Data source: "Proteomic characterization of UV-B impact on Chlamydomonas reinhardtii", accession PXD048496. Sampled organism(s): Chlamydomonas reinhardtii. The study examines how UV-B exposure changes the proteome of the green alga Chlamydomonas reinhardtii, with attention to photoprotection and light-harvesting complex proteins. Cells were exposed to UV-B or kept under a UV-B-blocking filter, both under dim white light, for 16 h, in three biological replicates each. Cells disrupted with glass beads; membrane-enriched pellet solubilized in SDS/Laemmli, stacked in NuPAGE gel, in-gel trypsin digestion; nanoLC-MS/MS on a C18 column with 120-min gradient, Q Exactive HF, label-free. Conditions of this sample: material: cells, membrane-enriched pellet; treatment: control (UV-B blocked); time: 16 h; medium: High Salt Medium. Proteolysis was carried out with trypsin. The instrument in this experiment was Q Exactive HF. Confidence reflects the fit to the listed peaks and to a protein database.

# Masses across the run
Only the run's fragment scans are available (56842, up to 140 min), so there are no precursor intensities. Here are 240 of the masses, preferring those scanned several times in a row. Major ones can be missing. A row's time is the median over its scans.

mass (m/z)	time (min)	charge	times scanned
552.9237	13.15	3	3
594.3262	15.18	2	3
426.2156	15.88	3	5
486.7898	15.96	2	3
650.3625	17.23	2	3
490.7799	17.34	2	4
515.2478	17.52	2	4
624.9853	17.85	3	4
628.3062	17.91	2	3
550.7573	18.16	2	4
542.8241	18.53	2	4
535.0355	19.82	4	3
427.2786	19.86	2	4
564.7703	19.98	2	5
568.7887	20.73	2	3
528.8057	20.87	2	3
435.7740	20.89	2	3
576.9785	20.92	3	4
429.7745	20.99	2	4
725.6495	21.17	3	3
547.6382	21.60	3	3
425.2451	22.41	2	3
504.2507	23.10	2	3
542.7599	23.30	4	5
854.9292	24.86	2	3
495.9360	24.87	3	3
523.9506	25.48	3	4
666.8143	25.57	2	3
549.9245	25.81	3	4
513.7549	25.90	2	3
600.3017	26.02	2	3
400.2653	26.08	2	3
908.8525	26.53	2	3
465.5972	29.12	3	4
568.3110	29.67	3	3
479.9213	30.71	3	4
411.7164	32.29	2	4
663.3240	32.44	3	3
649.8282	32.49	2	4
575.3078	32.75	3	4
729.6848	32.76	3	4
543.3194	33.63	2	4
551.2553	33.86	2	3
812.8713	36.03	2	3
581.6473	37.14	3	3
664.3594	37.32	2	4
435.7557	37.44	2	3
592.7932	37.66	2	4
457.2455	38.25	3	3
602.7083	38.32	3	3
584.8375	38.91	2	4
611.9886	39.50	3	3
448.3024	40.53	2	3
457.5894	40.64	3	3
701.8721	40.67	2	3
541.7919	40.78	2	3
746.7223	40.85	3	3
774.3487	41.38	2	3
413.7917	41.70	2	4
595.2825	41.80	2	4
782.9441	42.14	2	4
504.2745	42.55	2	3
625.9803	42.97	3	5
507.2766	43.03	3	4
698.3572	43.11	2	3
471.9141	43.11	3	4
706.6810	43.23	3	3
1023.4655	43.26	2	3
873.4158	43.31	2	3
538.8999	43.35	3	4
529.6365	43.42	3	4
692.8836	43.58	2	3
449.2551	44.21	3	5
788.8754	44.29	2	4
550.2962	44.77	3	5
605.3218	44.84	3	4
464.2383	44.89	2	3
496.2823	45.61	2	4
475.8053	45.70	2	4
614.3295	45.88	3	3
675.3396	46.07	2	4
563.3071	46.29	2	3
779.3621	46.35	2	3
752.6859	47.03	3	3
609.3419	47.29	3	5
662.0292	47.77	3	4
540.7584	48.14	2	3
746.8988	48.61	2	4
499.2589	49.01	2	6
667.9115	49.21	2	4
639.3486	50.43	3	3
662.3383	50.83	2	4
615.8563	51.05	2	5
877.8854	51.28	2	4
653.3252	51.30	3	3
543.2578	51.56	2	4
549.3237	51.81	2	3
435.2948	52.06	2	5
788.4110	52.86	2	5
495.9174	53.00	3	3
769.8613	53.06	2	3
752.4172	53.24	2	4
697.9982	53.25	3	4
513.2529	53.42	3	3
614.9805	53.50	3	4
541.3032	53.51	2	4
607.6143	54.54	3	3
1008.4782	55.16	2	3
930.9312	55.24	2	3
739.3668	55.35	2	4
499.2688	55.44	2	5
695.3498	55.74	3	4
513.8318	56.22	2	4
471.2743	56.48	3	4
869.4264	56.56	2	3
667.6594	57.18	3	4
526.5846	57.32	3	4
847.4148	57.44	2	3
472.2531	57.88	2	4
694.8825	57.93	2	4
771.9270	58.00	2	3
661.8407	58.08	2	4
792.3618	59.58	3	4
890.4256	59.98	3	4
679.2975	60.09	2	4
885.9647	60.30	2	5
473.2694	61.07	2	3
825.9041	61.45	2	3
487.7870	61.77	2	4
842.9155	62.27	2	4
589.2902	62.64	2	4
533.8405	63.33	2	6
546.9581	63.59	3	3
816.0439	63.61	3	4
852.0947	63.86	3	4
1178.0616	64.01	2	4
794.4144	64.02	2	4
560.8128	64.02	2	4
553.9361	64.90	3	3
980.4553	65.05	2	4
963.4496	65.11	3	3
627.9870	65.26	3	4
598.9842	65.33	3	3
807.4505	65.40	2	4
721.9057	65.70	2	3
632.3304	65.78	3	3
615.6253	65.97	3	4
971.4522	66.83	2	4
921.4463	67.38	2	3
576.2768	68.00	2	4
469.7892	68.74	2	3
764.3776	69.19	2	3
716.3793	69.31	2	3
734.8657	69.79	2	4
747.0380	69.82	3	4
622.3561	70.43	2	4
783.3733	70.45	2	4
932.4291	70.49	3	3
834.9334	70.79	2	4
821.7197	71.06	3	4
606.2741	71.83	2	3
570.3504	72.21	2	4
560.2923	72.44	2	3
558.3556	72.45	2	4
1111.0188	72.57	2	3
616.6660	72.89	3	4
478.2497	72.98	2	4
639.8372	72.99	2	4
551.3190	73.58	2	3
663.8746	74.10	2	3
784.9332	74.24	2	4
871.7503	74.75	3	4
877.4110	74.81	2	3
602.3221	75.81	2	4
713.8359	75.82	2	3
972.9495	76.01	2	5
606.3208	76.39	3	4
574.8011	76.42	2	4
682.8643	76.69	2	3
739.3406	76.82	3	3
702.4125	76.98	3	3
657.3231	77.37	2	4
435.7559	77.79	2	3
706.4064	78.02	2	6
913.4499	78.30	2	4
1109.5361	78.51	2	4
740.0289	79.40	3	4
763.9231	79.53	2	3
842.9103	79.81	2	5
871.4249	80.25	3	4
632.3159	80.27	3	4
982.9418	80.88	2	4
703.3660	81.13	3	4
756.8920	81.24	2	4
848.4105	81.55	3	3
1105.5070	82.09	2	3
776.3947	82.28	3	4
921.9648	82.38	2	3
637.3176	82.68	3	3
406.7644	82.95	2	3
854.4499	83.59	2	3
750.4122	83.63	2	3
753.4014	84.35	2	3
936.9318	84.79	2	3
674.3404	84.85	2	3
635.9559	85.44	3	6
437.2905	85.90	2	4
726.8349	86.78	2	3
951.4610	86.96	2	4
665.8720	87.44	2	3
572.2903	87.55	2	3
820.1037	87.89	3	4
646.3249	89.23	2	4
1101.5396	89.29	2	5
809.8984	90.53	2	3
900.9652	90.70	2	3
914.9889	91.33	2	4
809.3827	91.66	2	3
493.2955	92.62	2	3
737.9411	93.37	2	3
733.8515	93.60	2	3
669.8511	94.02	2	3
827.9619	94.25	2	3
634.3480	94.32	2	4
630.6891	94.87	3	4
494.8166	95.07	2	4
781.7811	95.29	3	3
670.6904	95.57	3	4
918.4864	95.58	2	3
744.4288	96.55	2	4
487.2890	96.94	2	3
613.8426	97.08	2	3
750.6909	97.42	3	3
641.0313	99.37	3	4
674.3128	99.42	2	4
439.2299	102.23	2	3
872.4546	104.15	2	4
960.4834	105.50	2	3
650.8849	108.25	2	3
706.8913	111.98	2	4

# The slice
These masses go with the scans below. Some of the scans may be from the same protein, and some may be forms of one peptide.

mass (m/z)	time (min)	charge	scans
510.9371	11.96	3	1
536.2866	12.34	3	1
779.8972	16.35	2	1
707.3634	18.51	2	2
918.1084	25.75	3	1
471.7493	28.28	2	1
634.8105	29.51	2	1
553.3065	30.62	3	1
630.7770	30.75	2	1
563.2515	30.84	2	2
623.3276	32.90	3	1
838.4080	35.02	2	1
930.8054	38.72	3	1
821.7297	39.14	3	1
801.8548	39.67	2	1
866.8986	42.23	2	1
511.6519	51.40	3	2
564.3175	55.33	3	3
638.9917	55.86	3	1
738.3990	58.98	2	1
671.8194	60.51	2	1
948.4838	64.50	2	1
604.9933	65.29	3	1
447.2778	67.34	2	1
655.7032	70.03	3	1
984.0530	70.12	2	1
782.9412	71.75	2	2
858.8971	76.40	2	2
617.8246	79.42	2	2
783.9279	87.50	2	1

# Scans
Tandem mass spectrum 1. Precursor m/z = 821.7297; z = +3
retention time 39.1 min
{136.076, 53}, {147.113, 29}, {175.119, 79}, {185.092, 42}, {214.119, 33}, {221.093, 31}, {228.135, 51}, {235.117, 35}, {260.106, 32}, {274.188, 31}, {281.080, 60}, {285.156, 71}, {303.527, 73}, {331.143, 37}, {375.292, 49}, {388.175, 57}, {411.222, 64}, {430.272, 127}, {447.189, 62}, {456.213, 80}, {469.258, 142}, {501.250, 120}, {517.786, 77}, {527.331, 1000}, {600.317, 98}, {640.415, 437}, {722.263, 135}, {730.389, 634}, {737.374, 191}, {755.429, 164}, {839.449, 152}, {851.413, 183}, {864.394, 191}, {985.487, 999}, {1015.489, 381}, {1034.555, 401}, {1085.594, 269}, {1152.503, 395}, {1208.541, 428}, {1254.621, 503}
Likeliest peptide: GAVC(cam)LVHPTC(cam)GPTQDDDIPGVVR [confident, 99%]
Source protein: sulfate adenylyltransferase (CHLRE_03g203850v5, A0A2K3DZ59)
Labelled peaks: 175.119 [y1+] | 228.135 [b3+] | 235.117 [internal HP] | 260.106 [internal VC(cam)] | 274.188 [y2+] | 331.143 [internal AVC(cam)] | 501.250 [b5+] | 527.331 [y5+] | 600.317 [b6+] | 640.415 [y6+] | 737.374 [b7+] | 985.487 [y9+]

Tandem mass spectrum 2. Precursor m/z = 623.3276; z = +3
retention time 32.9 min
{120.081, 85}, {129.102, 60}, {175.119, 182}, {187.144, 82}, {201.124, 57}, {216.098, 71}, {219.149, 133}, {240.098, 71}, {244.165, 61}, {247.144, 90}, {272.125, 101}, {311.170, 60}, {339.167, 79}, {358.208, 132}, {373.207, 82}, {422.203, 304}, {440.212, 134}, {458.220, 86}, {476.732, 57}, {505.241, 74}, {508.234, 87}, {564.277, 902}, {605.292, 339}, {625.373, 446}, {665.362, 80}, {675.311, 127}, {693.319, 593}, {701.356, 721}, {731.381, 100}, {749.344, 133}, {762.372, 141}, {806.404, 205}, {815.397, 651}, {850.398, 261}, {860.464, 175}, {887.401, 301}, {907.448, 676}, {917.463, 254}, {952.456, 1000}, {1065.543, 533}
Likeliest peptide: VFVTNEIIHNPEVNSR [fairly confident, 90%]
Source protein: 4-hydroxy-3-methylbut-2-enyl diphosphate reductase (CHLRE_08g372950v5, A8JEV9)
Labelled peaks: 120.081 [immonium F] | 175.119 [y1+] | 219.149 [a2+] | 247.144 [b2+] | 440.212 [internal NPEV] | 458.220 [internal TNEI] | 476.732 [y8++] | 701.356 [y6+] | 815.397 [y7+] | 952.456 [y8+] | 1065.543 [y9+]

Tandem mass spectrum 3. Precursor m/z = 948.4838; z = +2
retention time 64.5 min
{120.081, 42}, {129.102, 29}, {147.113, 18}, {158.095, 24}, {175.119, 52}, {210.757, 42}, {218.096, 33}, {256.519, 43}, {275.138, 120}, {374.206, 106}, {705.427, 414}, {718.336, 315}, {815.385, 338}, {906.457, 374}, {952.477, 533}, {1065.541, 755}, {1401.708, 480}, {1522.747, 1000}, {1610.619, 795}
Likeliest peptide: (fo)-VFVTNEIIHNPEVNSR [tentative, 40%]; or something else [tentative, 60%]
Source protein: 4-hydroxy-3-methylbut-2-enyl diphosphate reductase (CHLRE_08g372950v5, A8JEV9), if the peptide is right
Labelled peaks: 120.081 [immonium F] | 158.095 [y1-NH3+] | 175.119 [y1+] | 275.138 [b2+] | 374.206 [b3+] | 718.336 [b6+] | 815.385 [y7+] | 1065.541 [y9+] | 1522.747 [y13+]

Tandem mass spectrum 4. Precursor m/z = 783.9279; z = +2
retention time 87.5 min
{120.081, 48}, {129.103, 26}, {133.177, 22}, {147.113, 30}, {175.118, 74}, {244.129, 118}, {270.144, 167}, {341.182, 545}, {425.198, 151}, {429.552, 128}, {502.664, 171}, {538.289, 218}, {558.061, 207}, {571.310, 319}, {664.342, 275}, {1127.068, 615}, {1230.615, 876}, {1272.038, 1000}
Likeliest peptide: no peptide assigned

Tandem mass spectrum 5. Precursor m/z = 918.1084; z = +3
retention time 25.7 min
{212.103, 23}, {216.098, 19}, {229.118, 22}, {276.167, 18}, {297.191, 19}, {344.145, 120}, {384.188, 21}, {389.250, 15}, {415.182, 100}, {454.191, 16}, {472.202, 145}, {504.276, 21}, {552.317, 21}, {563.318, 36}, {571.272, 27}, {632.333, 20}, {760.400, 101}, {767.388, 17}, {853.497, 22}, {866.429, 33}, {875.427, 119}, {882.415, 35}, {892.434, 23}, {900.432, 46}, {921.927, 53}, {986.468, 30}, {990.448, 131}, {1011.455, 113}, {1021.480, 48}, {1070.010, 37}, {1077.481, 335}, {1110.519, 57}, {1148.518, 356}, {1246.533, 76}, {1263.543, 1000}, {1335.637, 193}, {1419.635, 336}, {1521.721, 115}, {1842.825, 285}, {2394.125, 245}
Likeliest peptide: ASAEPSAPAKPAGSQEYVEDSEFAVSK [fairly confident, 90%]
Source protein: Thylakoid membrane protein (CHLRE_16g665250v5, A8JF87)
Labelled peaks: 212.103 [b3-H2O+] | 216.098 [internal AGS] | 297.191 [internal PAK] | 344.145 [internal VED] | 767.388 [y7+] | 882.415 [y8+] | 1011.455 [y9+] | 1021.480 [y19++] | 1070.010 [y20++] | 1110.519 [y10+] | 1842.825 [y17+] | 2394.125 [y23+]

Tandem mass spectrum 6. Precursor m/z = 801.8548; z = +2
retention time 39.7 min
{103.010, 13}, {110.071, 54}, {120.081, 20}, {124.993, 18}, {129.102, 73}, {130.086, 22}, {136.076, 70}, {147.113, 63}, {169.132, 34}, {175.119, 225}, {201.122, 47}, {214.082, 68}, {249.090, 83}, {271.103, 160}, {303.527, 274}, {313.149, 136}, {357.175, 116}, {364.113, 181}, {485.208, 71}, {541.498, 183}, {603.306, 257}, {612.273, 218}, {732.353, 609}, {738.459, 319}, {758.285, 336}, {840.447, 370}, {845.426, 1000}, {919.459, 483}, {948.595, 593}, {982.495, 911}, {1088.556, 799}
Likeliest peptide: (fo)-YGDEQHLEEALDR [fairly confident, 85%]; or something else [doubtful, 15%]
Source protein: Thylakoid membrane protein (CHLRE_16g665250v5, A8JF87)
Labelled peaks: 110.071 [immonium H] | 136.076 [immonium Y] | 175.119 [y1+] | 249.090 [b2+] | 364.113 [b3+] | 603.306 [y5+] | 732.353 [y6+] | 758.285 [b6+] | 845.426 [y7+] | 982.495 [y8+]

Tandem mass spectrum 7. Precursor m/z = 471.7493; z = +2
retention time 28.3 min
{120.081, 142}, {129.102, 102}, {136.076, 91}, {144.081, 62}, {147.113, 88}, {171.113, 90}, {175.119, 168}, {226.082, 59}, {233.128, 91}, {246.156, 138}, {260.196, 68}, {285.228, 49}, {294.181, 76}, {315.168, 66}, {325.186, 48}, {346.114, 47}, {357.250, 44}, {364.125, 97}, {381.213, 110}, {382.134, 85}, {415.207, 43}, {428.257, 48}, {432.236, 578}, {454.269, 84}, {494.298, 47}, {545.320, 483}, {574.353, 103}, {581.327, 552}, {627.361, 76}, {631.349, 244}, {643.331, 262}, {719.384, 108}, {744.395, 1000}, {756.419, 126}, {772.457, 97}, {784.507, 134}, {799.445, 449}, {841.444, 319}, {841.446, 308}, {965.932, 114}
Likeliest peptide: TPYSLSFK [confident, 99%]
Source protein: Pherophorin domain-containing protein (CHLRE_02g094450v5, A0A2K3E1H8)
Labelled peaks: 120.081 [immonium F] | 129.102 [y1-H2O+] | 136.076 [immonium Y] | 147.113 [y1+] | 171.113 [a2+] | 294.181 [y2+] | 381.213 [y3+] | 494.298 [y4+] | 581.327 [y5+] | 744.395 [y6+] | 841.446 [y7+]

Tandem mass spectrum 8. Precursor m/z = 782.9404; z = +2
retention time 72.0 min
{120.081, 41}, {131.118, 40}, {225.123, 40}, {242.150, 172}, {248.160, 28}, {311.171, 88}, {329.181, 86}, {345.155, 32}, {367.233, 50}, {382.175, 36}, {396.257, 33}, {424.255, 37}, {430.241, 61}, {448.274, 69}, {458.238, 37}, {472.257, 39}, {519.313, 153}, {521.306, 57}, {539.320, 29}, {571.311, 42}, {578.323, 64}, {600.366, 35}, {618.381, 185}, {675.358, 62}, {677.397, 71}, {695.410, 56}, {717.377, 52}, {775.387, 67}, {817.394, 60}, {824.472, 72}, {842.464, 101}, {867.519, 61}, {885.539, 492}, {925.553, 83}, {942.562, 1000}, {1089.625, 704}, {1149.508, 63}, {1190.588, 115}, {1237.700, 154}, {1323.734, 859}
Likeliest peptide: IQSFFGPGIVATVTK [confident, 99%]
Source protein: Thylakoid membrane protein (CHLRE_16g665250v5, A8JF87)
Labelled peaks: 120.081 [immonium F] | 225.123 [b2-NH3+] | 242.150 [b2+] | 248.160 [y2+] | 311.171 [b3-H2O+] | 329.181 [b3+] | 367.233 [internal PGIV] | 382.175 [internal SFF] | 448.274 [y4+] | 458.238 [b4-H2O+] | 519.313 [y5+] | 539.320 [internal PGIVAT] | 600.366 [y6-H2O+] | 618.381 [y6+] | 817.394 [b8-NH3+] | 885.539 [y9+] | 942.562 [y10+] | 1089.625 [y11+] | 1323.734 [y13+]

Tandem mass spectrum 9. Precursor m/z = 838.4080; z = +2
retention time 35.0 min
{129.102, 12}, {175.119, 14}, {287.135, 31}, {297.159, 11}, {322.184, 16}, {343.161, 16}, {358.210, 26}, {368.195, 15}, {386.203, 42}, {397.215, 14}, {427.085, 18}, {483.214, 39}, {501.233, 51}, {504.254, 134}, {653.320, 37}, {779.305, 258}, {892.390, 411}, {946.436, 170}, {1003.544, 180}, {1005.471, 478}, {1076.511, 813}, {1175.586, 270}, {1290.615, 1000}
Likeliest peptide: TGAGVDVALIC(cam)DGSGAGR [confident, 99%]
Source protein: Thylakoid membrane protein (CHLRE_16g665250v5, A8JF87)
Labelled peaks: 175.119 [y1+] | 287.135 [b4+] | 343.161 [internal AGVD] | 358.210 [a5+] | 368.195 [b5-H2O+] | 386.203 [b5+] | 483.214 [b6-H2O+] | 501.233 [b6+] | 504.254 [y6+] | 653.320 [b8-H2O+] | 779.305 [y8+] | 892.390 [y9+] | 1005.471 [y10+] | 1076.511 [y11+] | 1175.586 [y12+] | 1290.615 [y13+]

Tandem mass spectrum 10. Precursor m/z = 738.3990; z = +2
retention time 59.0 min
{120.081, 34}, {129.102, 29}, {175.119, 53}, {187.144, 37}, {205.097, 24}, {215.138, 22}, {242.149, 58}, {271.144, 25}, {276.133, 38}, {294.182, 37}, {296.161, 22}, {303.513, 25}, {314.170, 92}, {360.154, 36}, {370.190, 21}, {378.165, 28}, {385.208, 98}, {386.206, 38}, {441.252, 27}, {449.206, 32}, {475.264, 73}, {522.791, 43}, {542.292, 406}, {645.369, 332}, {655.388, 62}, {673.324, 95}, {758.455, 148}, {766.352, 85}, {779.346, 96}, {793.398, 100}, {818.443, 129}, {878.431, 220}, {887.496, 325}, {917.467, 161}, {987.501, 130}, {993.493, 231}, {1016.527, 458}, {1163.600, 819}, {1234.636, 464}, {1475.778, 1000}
Likeliest peptide: GAIAFEELGLTAQR [confident, 99%]
Source protein: FAD-binding domain-containing protein (CHLRE_11g468350v5, A0A2K3D846)
Labelled peaks: 120.081 [immonium F] | 175.119 [y1+] | 187.144 [internal LT-CO] | 215.138 [internal LT] | 242.149 [b3+] | 475.264 [y4+] | 645.369 [y6+] | 758.455 [y7+] | 887.496 [y8+] | 1016.527 [y9+] | 1163.600 [y10+] | 1234.636 [y11+] | 1475.778 [precursor+]

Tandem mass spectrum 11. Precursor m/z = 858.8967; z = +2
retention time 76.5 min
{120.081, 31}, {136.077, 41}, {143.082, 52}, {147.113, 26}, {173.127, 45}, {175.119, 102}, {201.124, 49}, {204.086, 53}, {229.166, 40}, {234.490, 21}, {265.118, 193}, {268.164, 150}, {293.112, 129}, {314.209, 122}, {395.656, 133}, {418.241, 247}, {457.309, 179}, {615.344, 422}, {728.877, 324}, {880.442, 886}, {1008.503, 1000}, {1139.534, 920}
Likeliest peptide: EYVDAMQSLFDATAR [fairly confident, 90%]
Source protein: Serpin domain-containing protein (CHLRE_16g679550v5, A0A2K3CV60)
Labelled peaks: 120.081 [immonium F] | 136.077 [immonium Y] | 175.119 [y1+] | 265.118 [a2+] | 293.112 [b2+] | 418.241 [y4+] | 880.442 [y8+] | 1008.503 [y9+] | 1139.534 [y10+]

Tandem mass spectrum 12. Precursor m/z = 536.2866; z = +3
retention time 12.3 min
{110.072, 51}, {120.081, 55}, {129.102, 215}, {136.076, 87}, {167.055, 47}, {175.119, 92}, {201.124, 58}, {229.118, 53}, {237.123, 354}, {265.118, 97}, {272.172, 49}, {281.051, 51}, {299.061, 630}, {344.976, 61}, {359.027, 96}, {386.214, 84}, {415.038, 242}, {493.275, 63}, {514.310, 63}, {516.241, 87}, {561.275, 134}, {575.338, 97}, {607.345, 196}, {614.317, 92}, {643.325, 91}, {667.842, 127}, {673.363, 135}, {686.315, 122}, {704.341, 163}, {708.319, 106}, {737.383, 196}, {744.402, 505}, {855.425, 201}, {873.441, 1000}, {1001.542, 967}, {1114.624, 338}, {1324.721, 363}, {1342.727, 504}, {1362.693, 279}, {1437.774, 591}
Likeliest peptide: TYEVLKEETKNPR [confident, 99%]
Source protein: sulfate adenylyltransferase (CHLRE_03g203850v5, A0A2K3DZ59)
Labelled peaks: 136.076 [immonium Y] | 175.119 [y1+] | 201.124 [internal EV-CO] | 229.118 [internal EV] | 237.123 [a2+] | 265.118 [b2+] | 272.172 [y2+] | 386.214 [y3+] | 514.310 [y4+] | 607.345 [y10++] | 744.402 [y6+] | 855.425 [y7-H2O+] | 873.441 [y7+] | 1001.542 [y8+] | 1114.624 [y9+] | 1324.721 [y11-H2O+] | 1342.727 [y11+]

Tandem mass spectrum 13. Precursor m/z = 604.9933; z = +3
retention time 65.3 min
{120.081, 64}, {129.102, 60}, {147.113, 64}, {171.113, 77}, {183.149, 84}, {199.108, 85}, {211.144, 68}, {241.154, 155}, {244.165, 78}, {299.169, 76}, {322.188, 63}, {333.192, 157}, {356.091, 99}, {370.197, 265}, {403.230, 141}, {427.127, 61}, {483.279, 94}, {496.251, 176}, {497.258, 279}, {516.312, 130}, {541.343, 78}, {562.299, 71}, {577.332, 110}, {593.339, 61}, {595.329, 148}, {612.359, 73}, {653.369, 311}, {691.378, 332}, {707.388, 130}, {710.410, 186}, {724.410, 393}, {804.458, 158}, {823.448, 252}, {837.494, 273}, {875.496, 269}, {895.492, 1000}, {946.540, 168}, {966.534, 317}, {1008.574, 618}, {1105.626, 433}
Likeliest peptide: AQQPVTVHDLYGFPIK [tentative, 60%]; or something else [tentative, 40%]
Source protein: RabGAP/TBC protein (CHLREDRAFT_195581, A0ABF7PHG5), if the peptide is right
Labelled peaks: 120.081 [immonium F] | 129.102 [y1-H2O+] | 147.113 [y1+] | 707.388 [y6-NH3+] | 724.410 [b7+] | 837.494 [y7+]

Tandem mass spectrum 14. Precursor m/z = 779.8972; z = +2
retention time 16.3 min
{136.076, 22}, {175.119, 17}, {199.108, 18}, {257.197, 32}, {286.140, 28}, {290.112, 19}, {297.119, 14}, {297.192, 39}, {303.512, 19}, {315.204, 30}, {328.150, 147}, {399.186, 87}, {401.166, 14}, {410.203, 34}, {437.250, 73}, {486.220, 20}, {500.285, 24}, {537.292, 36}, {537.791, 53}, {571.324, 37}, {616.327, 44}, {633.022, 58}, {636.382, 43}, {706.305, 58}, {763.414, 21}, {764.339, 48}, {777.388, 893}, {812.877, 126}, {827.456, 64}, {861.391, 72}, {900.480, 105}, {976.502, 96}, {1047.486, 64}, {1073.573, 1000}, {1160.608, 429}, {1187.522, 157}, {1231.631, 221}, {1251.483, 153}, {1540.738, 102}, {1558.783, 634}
Likeliest peptide: (fo)-VAEASPAKPAGDVYR [fairly confident, 85%]; or something else [doubtful, 15%]
Source protein: ACT domain-containing protein (CHLRE_01g055453v5, A0A2K3E8D8)
Labelled peaks: 136.076 [immonium Y] | 175.119 [y1+] | 199.108 [b2+] | 297.192 [internal PAK] | 328.150 [b3+] | 399.186 [b4+] | 437.250 [y3+] | 486.220 [b5+] | 537.292 [y10++] | 616.327 [y12++] | 777.388 [y7+] | 1073.573 [y10+] | 1160.608 [y11+] | 1231.631 [y12+] | 1558.783 [precursor+]

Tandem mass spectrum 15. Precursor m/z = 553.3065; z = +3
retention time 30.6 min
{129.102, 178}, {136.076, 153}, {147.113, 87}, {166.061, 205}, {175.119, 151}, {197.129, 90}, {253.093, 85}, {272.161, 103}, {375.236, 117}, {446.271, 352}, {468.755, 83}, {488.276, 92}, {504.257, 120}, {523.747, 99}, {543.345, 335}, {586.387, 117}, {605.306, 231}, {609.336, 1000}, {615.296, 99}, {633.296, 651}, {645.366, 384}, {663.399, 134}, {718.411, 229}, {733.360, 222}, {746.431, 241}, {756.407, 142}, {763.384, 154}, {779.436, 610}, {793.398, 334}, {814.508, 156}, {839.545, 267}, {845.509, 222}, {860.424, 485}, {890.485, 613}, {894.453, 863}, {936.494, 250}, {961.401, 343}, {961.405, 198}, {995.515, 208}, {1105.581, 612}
Likeliest peptide: KNHALVTDGLYALSR [confident, 99%]
Source protein: Uncharacterized protein (CHLRE_03g145247v5, A8J328)
Labelled peaks: 136.076 [immonium Y] | 175.119 [y1+] | 272.161 [internal ALS] | 375.236 [y3+] | 446.271 [y4+] | 468.755 [b9++] | 609.336 [y5+] | 663.399 [b6+] | 746.431 [b7-H2O+] | 756.407 [y14-H2O++] | 779.436 [y7+] | 894.453 [y8+] | 936.494 [b9+] | 995.515 [y9+]

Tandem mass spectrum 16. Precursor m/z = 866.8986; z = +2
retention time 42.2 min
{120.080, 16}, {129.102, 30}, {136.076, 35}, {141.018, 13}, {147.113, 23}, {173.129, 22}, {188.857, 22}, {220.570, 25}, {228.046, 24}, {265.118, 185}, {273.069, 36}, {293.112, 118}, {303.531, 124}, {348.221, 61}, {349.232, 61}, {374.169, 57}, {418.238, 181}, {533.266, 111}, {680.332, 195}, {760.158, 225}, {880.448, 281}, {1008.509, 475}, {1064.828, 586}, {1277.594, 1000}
Relative to scan 11, the neutral mass is about 16.00 Da heavier. Recurring here: scan 11's b2+, y4+, y8+ and y9+.
Likeliest peptide: EYVDAM(ox)QSLFDATAR [fairly confident, 90%]
Source protein: Serpin domain-containing protein (CHLRE_16g679550v5, A0A2K3CV60)
Labelled peaks: 120.080 [immonium F] | 136.076 [immonium Y] | 265.118 [a2+] | 293.112 [b2+] | 374.169 [b3-H2O+] | 418.238 [y4+] | 533.266 [y5+] | 680.332 [y6+] | 880.448 [y8+] | 1008.509 [y9+]

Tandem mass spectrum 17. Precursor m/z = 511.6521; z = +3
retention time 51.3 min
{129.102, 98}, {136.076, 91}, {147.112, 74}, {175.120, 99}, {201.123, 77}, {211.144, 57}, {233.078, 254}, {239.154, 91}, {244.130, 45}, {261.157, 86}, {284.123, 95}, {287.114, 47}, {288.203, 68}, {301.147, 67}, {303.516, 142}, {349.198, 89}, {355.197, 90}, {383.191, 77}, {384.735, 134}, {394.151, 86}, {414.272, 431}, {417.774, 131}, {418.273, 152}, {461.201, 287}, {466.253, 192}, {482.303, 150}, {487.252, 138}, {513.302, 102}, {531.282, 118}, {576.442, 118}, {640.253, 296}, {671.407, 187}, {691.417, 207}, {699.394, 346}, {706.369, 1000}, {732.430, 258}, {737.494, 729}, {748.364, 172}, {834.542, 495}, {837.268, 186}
Likeliest peptide: DKKDVLPPLLPGLK [fairly confident, 90%]
Source protein: Thylakoid membrane protein (CHLRE_16g665250v5, A8JF87)
Labelled peaks: 129.102 [y1-H2O+] | 147.112 [y1+] | 244.130 [b2+] | 355.197 [b3-NH3+] | 414.272 [y4+] | 417.774 [y8++] | 487.252 [b4+] | 671.407 [a6+] | 699.394 [b6+] | 737.494 [y7+] | 834.542 [y8+]

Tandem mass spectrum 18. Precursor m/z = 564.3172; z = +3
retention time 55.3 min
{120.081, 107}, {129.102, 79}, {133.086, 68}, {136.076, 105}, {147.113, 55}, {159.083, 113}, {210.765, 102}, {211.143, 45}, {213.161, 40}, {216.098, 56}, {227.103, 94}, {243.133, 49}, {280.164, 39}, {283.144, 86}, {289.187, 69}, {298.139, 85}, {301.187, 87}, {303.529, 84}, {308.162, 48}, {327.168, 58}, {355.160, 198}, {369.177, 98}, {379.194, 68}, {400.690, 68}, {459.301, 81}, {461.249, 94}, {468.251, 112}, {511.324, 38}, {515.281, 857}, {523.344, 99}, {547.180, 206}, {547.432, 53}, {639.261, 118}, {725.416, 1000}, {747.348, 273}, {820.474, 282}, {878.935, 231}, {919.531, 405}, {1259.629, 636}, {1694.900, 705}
Likeliest peptide: SAGIPEQIAVPLPEAAK [fairly confident, 90%]
Source protein: ACT domain-containing protein (CHLRE_01g055453v5, A0A2K3E8D8)
Labelled peaks: 129.102 [y1-H2O+] | 147.113 [y1+] | 216.098 [b3+] | 289.187 [y3+] | 298.139 [internal PEA] | 355.160 [internal PEQ] | 369.177 [internal PEAA] | 515.281 [y5+] | 725.416 [y7+]

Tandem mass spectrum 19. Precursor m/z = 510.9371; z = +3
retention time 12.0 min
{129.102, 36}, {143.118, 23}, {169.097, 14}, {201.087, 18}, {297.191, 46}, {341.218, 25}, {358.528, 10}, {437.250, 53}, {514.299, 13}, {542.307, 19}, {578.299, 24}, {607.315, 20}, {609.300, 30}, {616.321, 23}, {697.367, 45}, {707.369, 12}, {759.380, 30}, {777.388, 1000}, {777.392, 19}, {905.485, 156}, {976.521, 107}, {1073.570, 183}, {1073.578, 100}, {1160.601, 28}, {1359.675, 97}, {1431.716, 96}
Against scan 14, this peptide measures about 27.99 Da lighter. The peaks in common include scan 14's y3+, y7+, y10+, y11+ and y12++.
Likeliest peptide: VAEASPAKPAGDVYR [confident, 99%]
Source protein: ACT domain-containing protein (CHLRE_01g055453v5, A0A2K3E8D8)
Labelled peaks: 143.118 [a2+] | 169.097 [internal PA] | 201.087 [internal AE] | 297.191 [internal PAK] | 437.250 [y3+] | 607.315 [y12-H2O++] | 609.300 [y5+] | 616.321 [y12++] | 759.380 [y7-H2O+] | 777.388 [y7+] | 905.485 [y8+] | 976.521 [y9+] | 1073.570 [y10+] | 1160.601 [y11+] | 1431.716 [y14+]

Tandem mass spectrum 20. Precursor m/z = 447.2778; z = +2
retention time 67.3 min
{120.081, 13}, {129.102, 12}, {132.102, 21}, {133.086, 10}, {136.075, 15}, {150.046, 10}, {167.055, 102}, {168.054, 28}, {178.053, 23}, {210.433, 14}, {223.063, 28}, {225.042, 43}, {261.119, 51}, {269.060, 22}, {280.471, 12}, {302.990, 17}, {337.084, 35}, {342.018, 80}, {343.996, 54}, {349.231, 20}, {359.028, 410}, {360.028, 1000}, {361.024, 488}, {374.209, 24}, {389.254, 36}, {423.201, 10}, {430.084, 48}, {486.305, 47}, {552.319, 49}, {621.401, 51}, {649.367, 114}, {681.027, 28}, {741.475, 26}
Likeliest peptide: KFIPYLL [fairly confident, 90%]
Source protein: Uncharacterized protein (CHLRE_03g145247v5, A8J328)
Labelled peaks: 120.081 [immonium F] | 132.102 [y1+] | 136.075 [immonium Y] | 389.254 [b3+] | 486.305 [b4+] | 649.367 [b5+]

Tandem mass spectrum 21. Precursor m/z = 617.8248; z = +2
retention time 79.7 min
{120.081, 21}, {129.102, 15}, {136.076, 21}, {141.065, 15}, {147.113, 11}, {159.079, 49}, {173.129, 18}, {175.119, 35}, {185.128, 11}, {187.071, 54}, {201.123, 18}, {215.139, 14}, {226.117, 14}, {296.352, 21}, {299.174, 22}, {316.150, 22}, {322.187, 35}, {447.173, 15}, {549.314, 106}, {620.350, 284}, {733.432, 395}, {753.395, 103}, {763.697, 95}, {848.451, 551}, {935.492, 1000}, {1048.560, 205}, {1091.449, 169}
Likeliest peptide: GELSDLANIFR [confident, 99%]
Source protein: ACT domain-containing protein (CHLRE_01g055453v5, A0A2K3E8D8)
Labelled peaks: 120.081 [immonium F] | 159.079 [a2+] | 173.129 [internal LS-CO] | 175.119 [y1+] | 185.128 [internal LA] | 187.071 [b2+] | 201.123 [internal LS] | 316.150 [internal LSD] | 322.187 [y2+] | 549.314 [y4+] | 620.350 [y5+] | 733.432 [y6+] | 848.451 [y7+] | 935.492 [y8+] | 1048.560 [y9+]

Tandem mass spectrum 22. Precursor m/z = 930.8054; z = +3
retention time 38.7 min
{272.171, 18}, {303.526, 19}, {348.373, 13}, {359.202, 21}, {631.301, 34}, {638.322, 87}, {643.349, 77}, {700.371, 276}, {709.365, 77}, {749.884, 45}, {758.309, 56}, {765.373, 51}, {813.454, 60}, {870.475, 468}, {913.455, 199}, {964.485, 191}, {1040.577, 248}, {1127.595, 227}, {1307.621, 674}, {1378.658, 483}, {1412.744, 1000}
Likeliest peptide: APRPTDAPSAIDDAPSTSGLGLGGGVASPR [fairly confident, 90%]
Source protein: Cytochrome c biogenesis protein CCS1, chloroplastic (CCS1, Q8GTZ9)
Labelled peaks: 272.171 [y2+] | 359.202 [y3+] | 638.322 [b6+] | 643.349 [y7+] | 700.371 [y8+] | 709.365 [b7+] | 813.454 [y9+] | 870.475 [y10+] | 964.485 [b10+] | 1040.577 [y12+] | 1127.595 [y13+] | 1307.621 [b13+] | 1378.658 [b14+] | 1412.744 [y16+]

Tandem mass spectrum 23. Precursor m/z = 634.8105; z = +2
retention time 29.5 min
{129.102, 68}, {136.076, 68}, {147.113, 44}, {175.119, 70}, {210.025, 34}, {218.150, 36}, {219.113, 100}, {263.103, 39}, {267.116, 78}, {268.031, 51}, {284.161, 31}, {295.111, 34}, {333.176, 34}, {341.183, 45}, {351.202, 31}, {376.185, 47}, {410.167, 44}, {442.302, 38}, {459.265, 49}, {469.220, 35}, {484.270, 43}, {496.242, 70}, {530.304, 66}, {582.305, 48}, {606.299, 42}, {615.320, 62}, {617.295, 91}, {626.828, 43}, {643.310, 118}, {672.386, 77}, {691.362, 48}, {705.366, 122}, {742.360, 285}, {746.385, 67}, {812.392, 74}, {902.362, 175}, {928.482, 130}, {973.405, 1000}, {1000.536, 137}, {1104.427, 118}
Likeliest peptide: DPQSVVFYDAK [fairly confident, 90%]
Source protein: Cytochrome c biogenesis protein CCS1, chloroplastic (CCS1, Q8GTZ9)
Labelled peaks: 129.102 [y1-H2O+] | 136.076 [immonium Y] | 147.113 [y1+] | 218.150 [y2+] | 333.176 [y3+] | 410.167 [b4-H2O+] | 496.242 [y4+] | 643.310 [y5+] | 928.482 [y8+]

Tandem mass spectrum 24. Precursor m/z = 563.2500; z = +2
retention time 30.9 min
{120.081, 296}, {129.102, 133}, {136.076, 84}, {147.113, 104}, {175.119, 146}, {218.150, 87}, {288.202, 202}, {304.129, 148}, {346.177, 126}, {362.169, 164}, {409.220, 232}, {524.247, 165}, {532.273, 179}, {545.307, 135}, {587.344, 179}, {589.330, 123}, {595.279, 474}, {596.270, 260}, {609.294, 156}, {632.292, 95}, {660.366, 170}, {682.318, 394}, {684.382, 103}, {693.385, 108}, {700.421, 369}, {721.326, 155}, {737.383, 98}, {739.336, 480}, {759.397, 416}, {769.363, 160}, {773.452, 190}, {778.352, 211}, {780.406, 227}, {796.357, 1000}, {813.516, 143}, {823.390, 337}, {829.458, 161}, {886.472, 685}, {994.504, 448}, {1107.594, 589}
Likeliest peptide: (pyro)-QAFGGSADFSR [confident, 99%]
Source protein: Serpin domain-containing protein (CHLRE_16g679550v5, A0A2K3CV60)
Labelled peaks: 120.081 [immonium F] | 175.119 [y1+] | 409.220 [y3+] | 524.247 [y4+] | 595.279 [y5+] | 682.318 [y6+] | 721.326 [y7-H2O+] | 739.336 [y7+] | 778.352 [y8-H2O+] | 796.357 [y8+]

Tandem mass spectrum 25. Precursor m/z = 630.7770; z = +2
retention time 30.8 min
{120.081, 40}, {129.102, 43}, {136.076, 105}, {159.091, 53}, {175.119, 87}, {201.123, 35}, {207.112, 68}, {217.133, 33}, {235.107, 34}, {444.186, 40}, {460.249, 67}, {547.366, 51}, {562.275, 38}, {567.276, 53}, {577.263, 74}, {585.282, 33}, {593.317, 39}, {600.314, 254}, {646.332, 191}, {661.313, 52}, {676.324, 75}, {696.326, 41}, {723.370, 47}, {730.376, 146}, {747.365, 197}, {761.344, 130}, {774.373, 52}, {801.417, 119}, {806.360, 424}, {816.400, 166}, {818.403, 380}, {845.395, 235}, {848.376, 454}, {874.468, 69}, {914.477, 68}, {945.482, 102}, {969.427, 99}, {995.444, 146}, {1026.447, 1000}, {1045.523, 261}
Likeliest peptide: AYGYC(cam)WGVER [confident, 99%]
Source protein: 4-hydroxy-3-methylbut-2-enyl diphosphate reductase (CHLRE_08g372950v5, A8JEV9)
Labelled peaks: 136.076 [immonium Y] | 159.091 [immonium W] | 175.119 [y1+] | 207.112 [a2+] | 235.107 [b2+] | 460.249 [y4+] | 646.332 [y5+] | 806.360 [y6+] | 969.427 [y7+] | 1026.447 [y8+]

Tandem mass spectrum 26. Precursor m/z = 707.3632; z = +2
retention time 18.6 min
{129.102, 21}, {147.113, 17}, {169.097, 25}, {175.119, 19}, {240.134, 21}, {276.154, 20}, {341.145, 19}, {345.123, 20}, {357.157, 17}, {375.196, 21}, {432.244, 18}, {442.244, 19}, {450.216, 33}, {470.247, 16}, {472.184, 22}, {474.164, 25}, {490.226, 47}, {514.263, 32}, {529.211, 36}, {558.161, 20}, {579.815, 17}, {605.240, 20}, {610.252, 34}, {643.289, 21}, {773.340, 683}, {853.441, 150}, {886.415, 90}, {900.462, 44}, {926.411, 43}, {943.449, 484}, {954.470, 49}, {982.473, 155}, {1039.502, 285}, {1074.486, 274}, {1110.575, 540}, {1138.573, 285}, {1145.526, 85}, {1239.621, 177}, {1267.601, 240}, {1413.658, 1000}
Likeliest peptide: (fo)-VETRPLEEGVEK [leaning, 80%]; or something else [doubtful, 20%]
Source protein: ACT domain-containing protein (CHLRE_01g055453v5, A0A2K3E8D8), if the peptide is right
Labelled peaks: 129.102 [y1-H2O+] | 147.113 [y1+] | 276.154 [y2+] | 432.244 [y4+] | 514.263 [b4+] | 853.441 [b7+] | 900.462 [y8+] | 982.473 [b8+] | 1039.502 [b9+] | 1110.575 [a10+] | 1138.573 [b10+] | 1239.621 [a11+] | 1267.601 [b11+]

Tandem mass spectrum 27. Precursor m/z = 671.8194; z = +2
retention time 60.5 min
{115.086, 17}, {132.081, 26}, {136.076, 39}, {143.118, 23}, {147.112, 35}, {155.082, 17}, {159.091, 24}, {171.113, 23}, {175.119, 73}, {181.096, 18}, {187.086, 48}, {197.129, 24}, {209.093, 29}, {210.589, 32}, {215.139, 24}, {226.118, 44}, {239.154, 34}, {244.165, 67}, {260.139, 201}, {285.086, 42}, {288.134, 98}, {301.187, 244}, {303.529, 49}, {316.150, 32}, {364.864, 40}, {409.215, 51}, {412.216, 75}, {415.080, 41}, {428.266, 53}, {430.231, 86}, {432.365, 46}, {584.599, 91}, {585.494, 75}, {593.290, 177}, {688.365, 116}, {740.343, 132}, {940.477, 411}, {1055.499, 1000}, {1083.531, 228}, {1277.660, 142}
Likeliest peptide: TWDSLFYEGPK [confident, 99%]
Source protein: RabGAP/TBC protein (CHLREDRAFT_195581, A0ABF7PHG5)
Labelled peaks: 136.076 [immonium Y] | 147.112 [y1+] | 155.082 [internal GP] | 159.091 [immonium W] | 244.165 [y2+] | 260.139 [a2+] | 288.134 [b2+] | 301.187 [y3+] | 316.150 [internal DSL] | 412.216 [y4-H2O+] | 430.231 [y4+] | 593.290 [y5+] | 940.477 [y8+] | 1055.499 [y9+]

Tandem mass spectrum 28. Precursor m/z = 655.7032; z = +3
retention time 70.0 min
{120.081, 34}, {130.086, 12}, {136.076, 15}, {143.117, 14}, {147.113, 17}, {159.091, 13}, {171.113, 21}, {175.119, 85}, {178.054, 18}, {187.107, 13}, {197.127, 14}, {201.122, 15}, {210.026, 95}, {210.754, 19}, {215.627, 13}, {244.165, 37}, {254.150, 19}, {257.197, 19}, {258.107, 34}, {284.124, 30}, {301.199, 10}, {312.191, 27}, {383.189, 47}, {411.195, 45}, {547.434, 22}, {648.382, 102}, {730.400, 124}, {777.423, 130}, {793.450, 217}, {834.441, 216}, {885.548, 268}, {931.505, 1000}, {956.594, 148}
Likeliest peptide: VPANQILGLQPGEVFVQR [fairly confident, 90%]
Source protein: Carbonic anhydrase (CHLRE_09g405750v5, A7UCH9)
Labelled peaks: 120.081 [immonium F] | 143.117 [internal LG-CO] | 171.113 [internal LG] | 175.119 [y1+] | 197.127 [b2+] | 284.124 [internal PGE] | 383.189 [internal PGEV] | 411.195 [internal PANQ] | 648.382 [y5+] | 777.423 [y6+] | 793.450 [b8+] | 834.441 [y7+] | 931.505 [y8+]

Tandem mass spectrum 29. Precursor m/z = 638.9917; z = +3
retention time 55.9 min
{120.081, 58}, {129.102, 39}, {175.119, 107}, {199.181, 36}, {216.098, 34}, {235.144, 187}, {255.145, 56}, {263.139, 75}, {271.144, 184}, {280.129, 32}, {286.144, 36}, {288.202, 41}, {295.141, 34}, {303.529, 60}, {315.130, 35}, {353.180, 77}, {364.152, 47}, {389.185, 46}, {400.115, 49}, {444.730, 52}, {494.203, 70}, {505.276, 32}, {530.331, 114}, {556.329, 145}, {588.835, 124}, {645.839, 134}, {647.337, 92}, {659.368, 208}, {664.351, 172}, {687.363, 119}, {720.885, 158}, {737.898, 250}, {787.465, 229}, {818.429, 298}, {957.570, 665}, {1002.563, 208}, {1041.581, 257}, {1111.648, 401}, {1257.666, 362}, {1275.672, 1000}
Likeliest peptide: VYNTFDAM(ox)GLKEELLR [confident, 99%]
Source protein: RNA helicase (CHLRE_03g199647v5, A0A2K3DZM1)
Labelled peaks: 120.081 [immonium F] | 175.119 [y1+] | 235.144 [a2+] | 263.139 [b2+] | 288.202 [y2+] | 364.152 [internal TFD] | 389.185 [internal AM(ox)GL] | 530.331 [y4+] | 645.839 [y11++] | 659.368 [y5+] | 787.465 [y6+] | 957.570 [y8+] | 1111.648 [y10-CH4SO+]

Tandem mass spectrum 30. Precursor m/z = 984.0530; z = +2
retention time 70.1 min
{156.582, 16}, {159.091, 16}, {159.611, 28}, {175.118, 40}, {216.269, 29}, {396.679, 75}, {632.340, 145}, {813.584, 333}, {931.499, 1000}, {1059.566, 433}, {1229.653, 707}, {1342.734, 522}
Likeliest peptide: VPANQILGLQPGEVFVQR picked at isotope +2 [fairly confident, 90%]
Source protein: Carbonic anhydrase (CHLRE_09g405750v5, A7UCH9)
Labelled peaks: 175.118 [y1+] | 931.499 [y8+] | 1059.566 [y9+] | 1229.653 [y11+] | 1342.734 [y12+]

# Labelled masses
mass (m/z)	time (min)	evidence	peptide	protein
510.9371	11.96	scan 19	VAEASPAKPAGDVYR	ACT domain-containing protein (A0A2K3E8D8)
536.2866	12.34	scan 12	TYEVLKEETKNPR	sulfate adenylyltransferase (A0A2K3DZ59)
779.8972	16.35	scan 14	(fo)-VAEASPAKPAGDVYR	ACT domain-containing protein (A0A2K3E8D8)
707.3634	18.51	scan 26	(fo)-VETRPLEEGVEK (uncertain)	ACT domain-containing protein (A0A2K3E8D8), if the peptide is right
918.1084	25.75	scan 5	ASAEPSAPAKPAGSQEYVEDSEFAVSK	Thylakoid membrane protein (A8JF87)
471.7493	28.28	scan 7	TPYSLSFK	Pherophorin domain-containing protein (A0A2K3E1H8)
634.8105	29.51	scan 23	DPQSVVFYDAK	CCS1
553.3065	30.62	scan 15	KNHALVTDGLYALSR	Uncharacterized protein (A8J328)
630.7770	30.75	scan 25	AYGYC(cam)WGVER	4-hydroxy-3-methylbut-2-enyl diphosphate reductase (A8JEV9)
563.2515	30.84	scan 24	(pyro)-QAFGGSADFSR	Serpin domain-containing protein (A0A2K3CV60)
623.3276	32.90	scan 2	VFVTNEIIHNPEVNSR	4-hydroxy-3-methylbut-2-enyl diphosphate reductase (A8JEV9)
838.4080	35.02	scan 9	TGAGVDVALIC(cam)DGSGAGR	Thylakoid membrane protein (A8JF87)
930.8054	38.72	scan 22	APRPTDAPSAIDDAPSTSGLGLGGGVASPR	CCS1
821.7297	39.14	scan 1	GAVC(cam)LVHPTC(cam)GPTQDDDIPGVVR	sulfate adenylyltransferase (A0A2K3DZ59)
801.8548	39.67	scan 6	(fo)-YGDEQHLEEALDR	Thylakoid membrane protein (A8JF87)
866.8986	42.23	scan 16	EYVDAM(ox)QSLFDATAR	Serpin domain-containing protein (A0A2K3CV60)
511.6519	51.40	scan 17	DKKDVLPPLLPGLK	Thylakoid membrane protein (A8JF87)
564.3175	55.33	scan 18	SAGIPEQIAVPLPEAAK	ACT domain-containing protein (A0A2K3E8D8)
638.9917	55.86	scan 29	VYNTFDAM(ox)GLKEELLR	RNA helicase (A0A2K3DZM1)
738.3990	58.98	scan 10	GAIAFEELGLTAQR	FAD-binding domain-containing protein (A0A2K3D846)
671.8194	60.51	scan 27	TWDSLFYEGPK	RabGAP/TBC protein (A0ABF7PHG5)
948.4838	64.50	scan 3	(fo)-VFVTNEIIHNPEVNSR (only a guess)	4-hydroxy-3-methylbut-2-enyl diphosphate reductase (A8JEV9), if the peptide is right
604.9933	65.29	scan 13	AQQPVTVHDLYGFPIK (uncertain)	RabGAP/TBC protein (A0ABF7PHG5), if the peptide is right
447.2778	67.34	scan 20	KFIPYLL	Uncharacterized protein (A8J328)
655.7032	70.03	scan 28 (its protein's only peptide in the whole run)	VPANQILGLQPGEVFVQR	Carbonic anhydrase (A7UCH9) (rests on one peptide)
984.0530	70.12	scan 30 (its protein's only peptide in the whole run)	VPANQILGLQPGEVFVQR picked at isotope +2	Carbonic anhydrase (A7UCH9) (rests on one peptide)
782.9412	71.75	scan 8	IQSFFGPGIVATVTK	Thylakoid membrane protein (A8JF87)
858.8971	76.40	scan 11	EYVDAMQSLFDATAR	Serpin domain-containing protein (A0A2K3CV60)
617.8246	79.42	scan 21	GELSDLANIFR	ACT domain-containing protein (A0A2K3E8D8)
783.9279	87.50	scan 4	unknown	-

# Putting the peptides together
- Scans 1 and 12: 2 peptides of sulfate adenylyltransferase (CHLRE_03g203850v5, A0A2K3DZ59). These scans cover residues 286-308 and 311-323 of its 462 residues.
- Scans 2 and 25: 2 peptides of 4-hydroxy-3-methylbut-2-enyl diphosphate reductase (CHLRE_08g372950v5, A8JEV9). These scans cover residues 106-115 and 132-147 of its 465 residues. Scan 3 may belong here too.
- Scans 5, 6, 8, 9 and 17: 5 peptides of Thylakoid membrane protein (CHLRE_16g665250v5, A8JF87). These scans cover residues 43-69, 158-170, 222-254 and 258-271 of its 276 residues.
- Scans 11, 16 and 24: 2 peptides of Serpin domain-containing protein (CHLRE_16g679550v5, A0A2K3CV60). These scans cover residues 130-144 and 305-315 of its 332 residues.
- Scans 14, 18, 19 and 21: 3 peptides of ACT domain-containing protein (CHLRE_01g055453v5, A0A2K3E8D8). These scans cover residues 52-66, 239-255 and 417-427 of its 492 residues. Scan 26 may belong here too.
- Scans 15 and 20: 2 peptides of Uncharacterized protein (CHLRE_03g145247v5, A8J328). These scans cover residues 142-156 and 217-223 of its 223 residues.
- Scans 22 and 23: 2 peptides of Cytochrome c biogenesis protein CCS1, chloroplastic (CCS1, Q8GTZ9). These scans cover residues 71-100 and 479-489 of its 613 residues.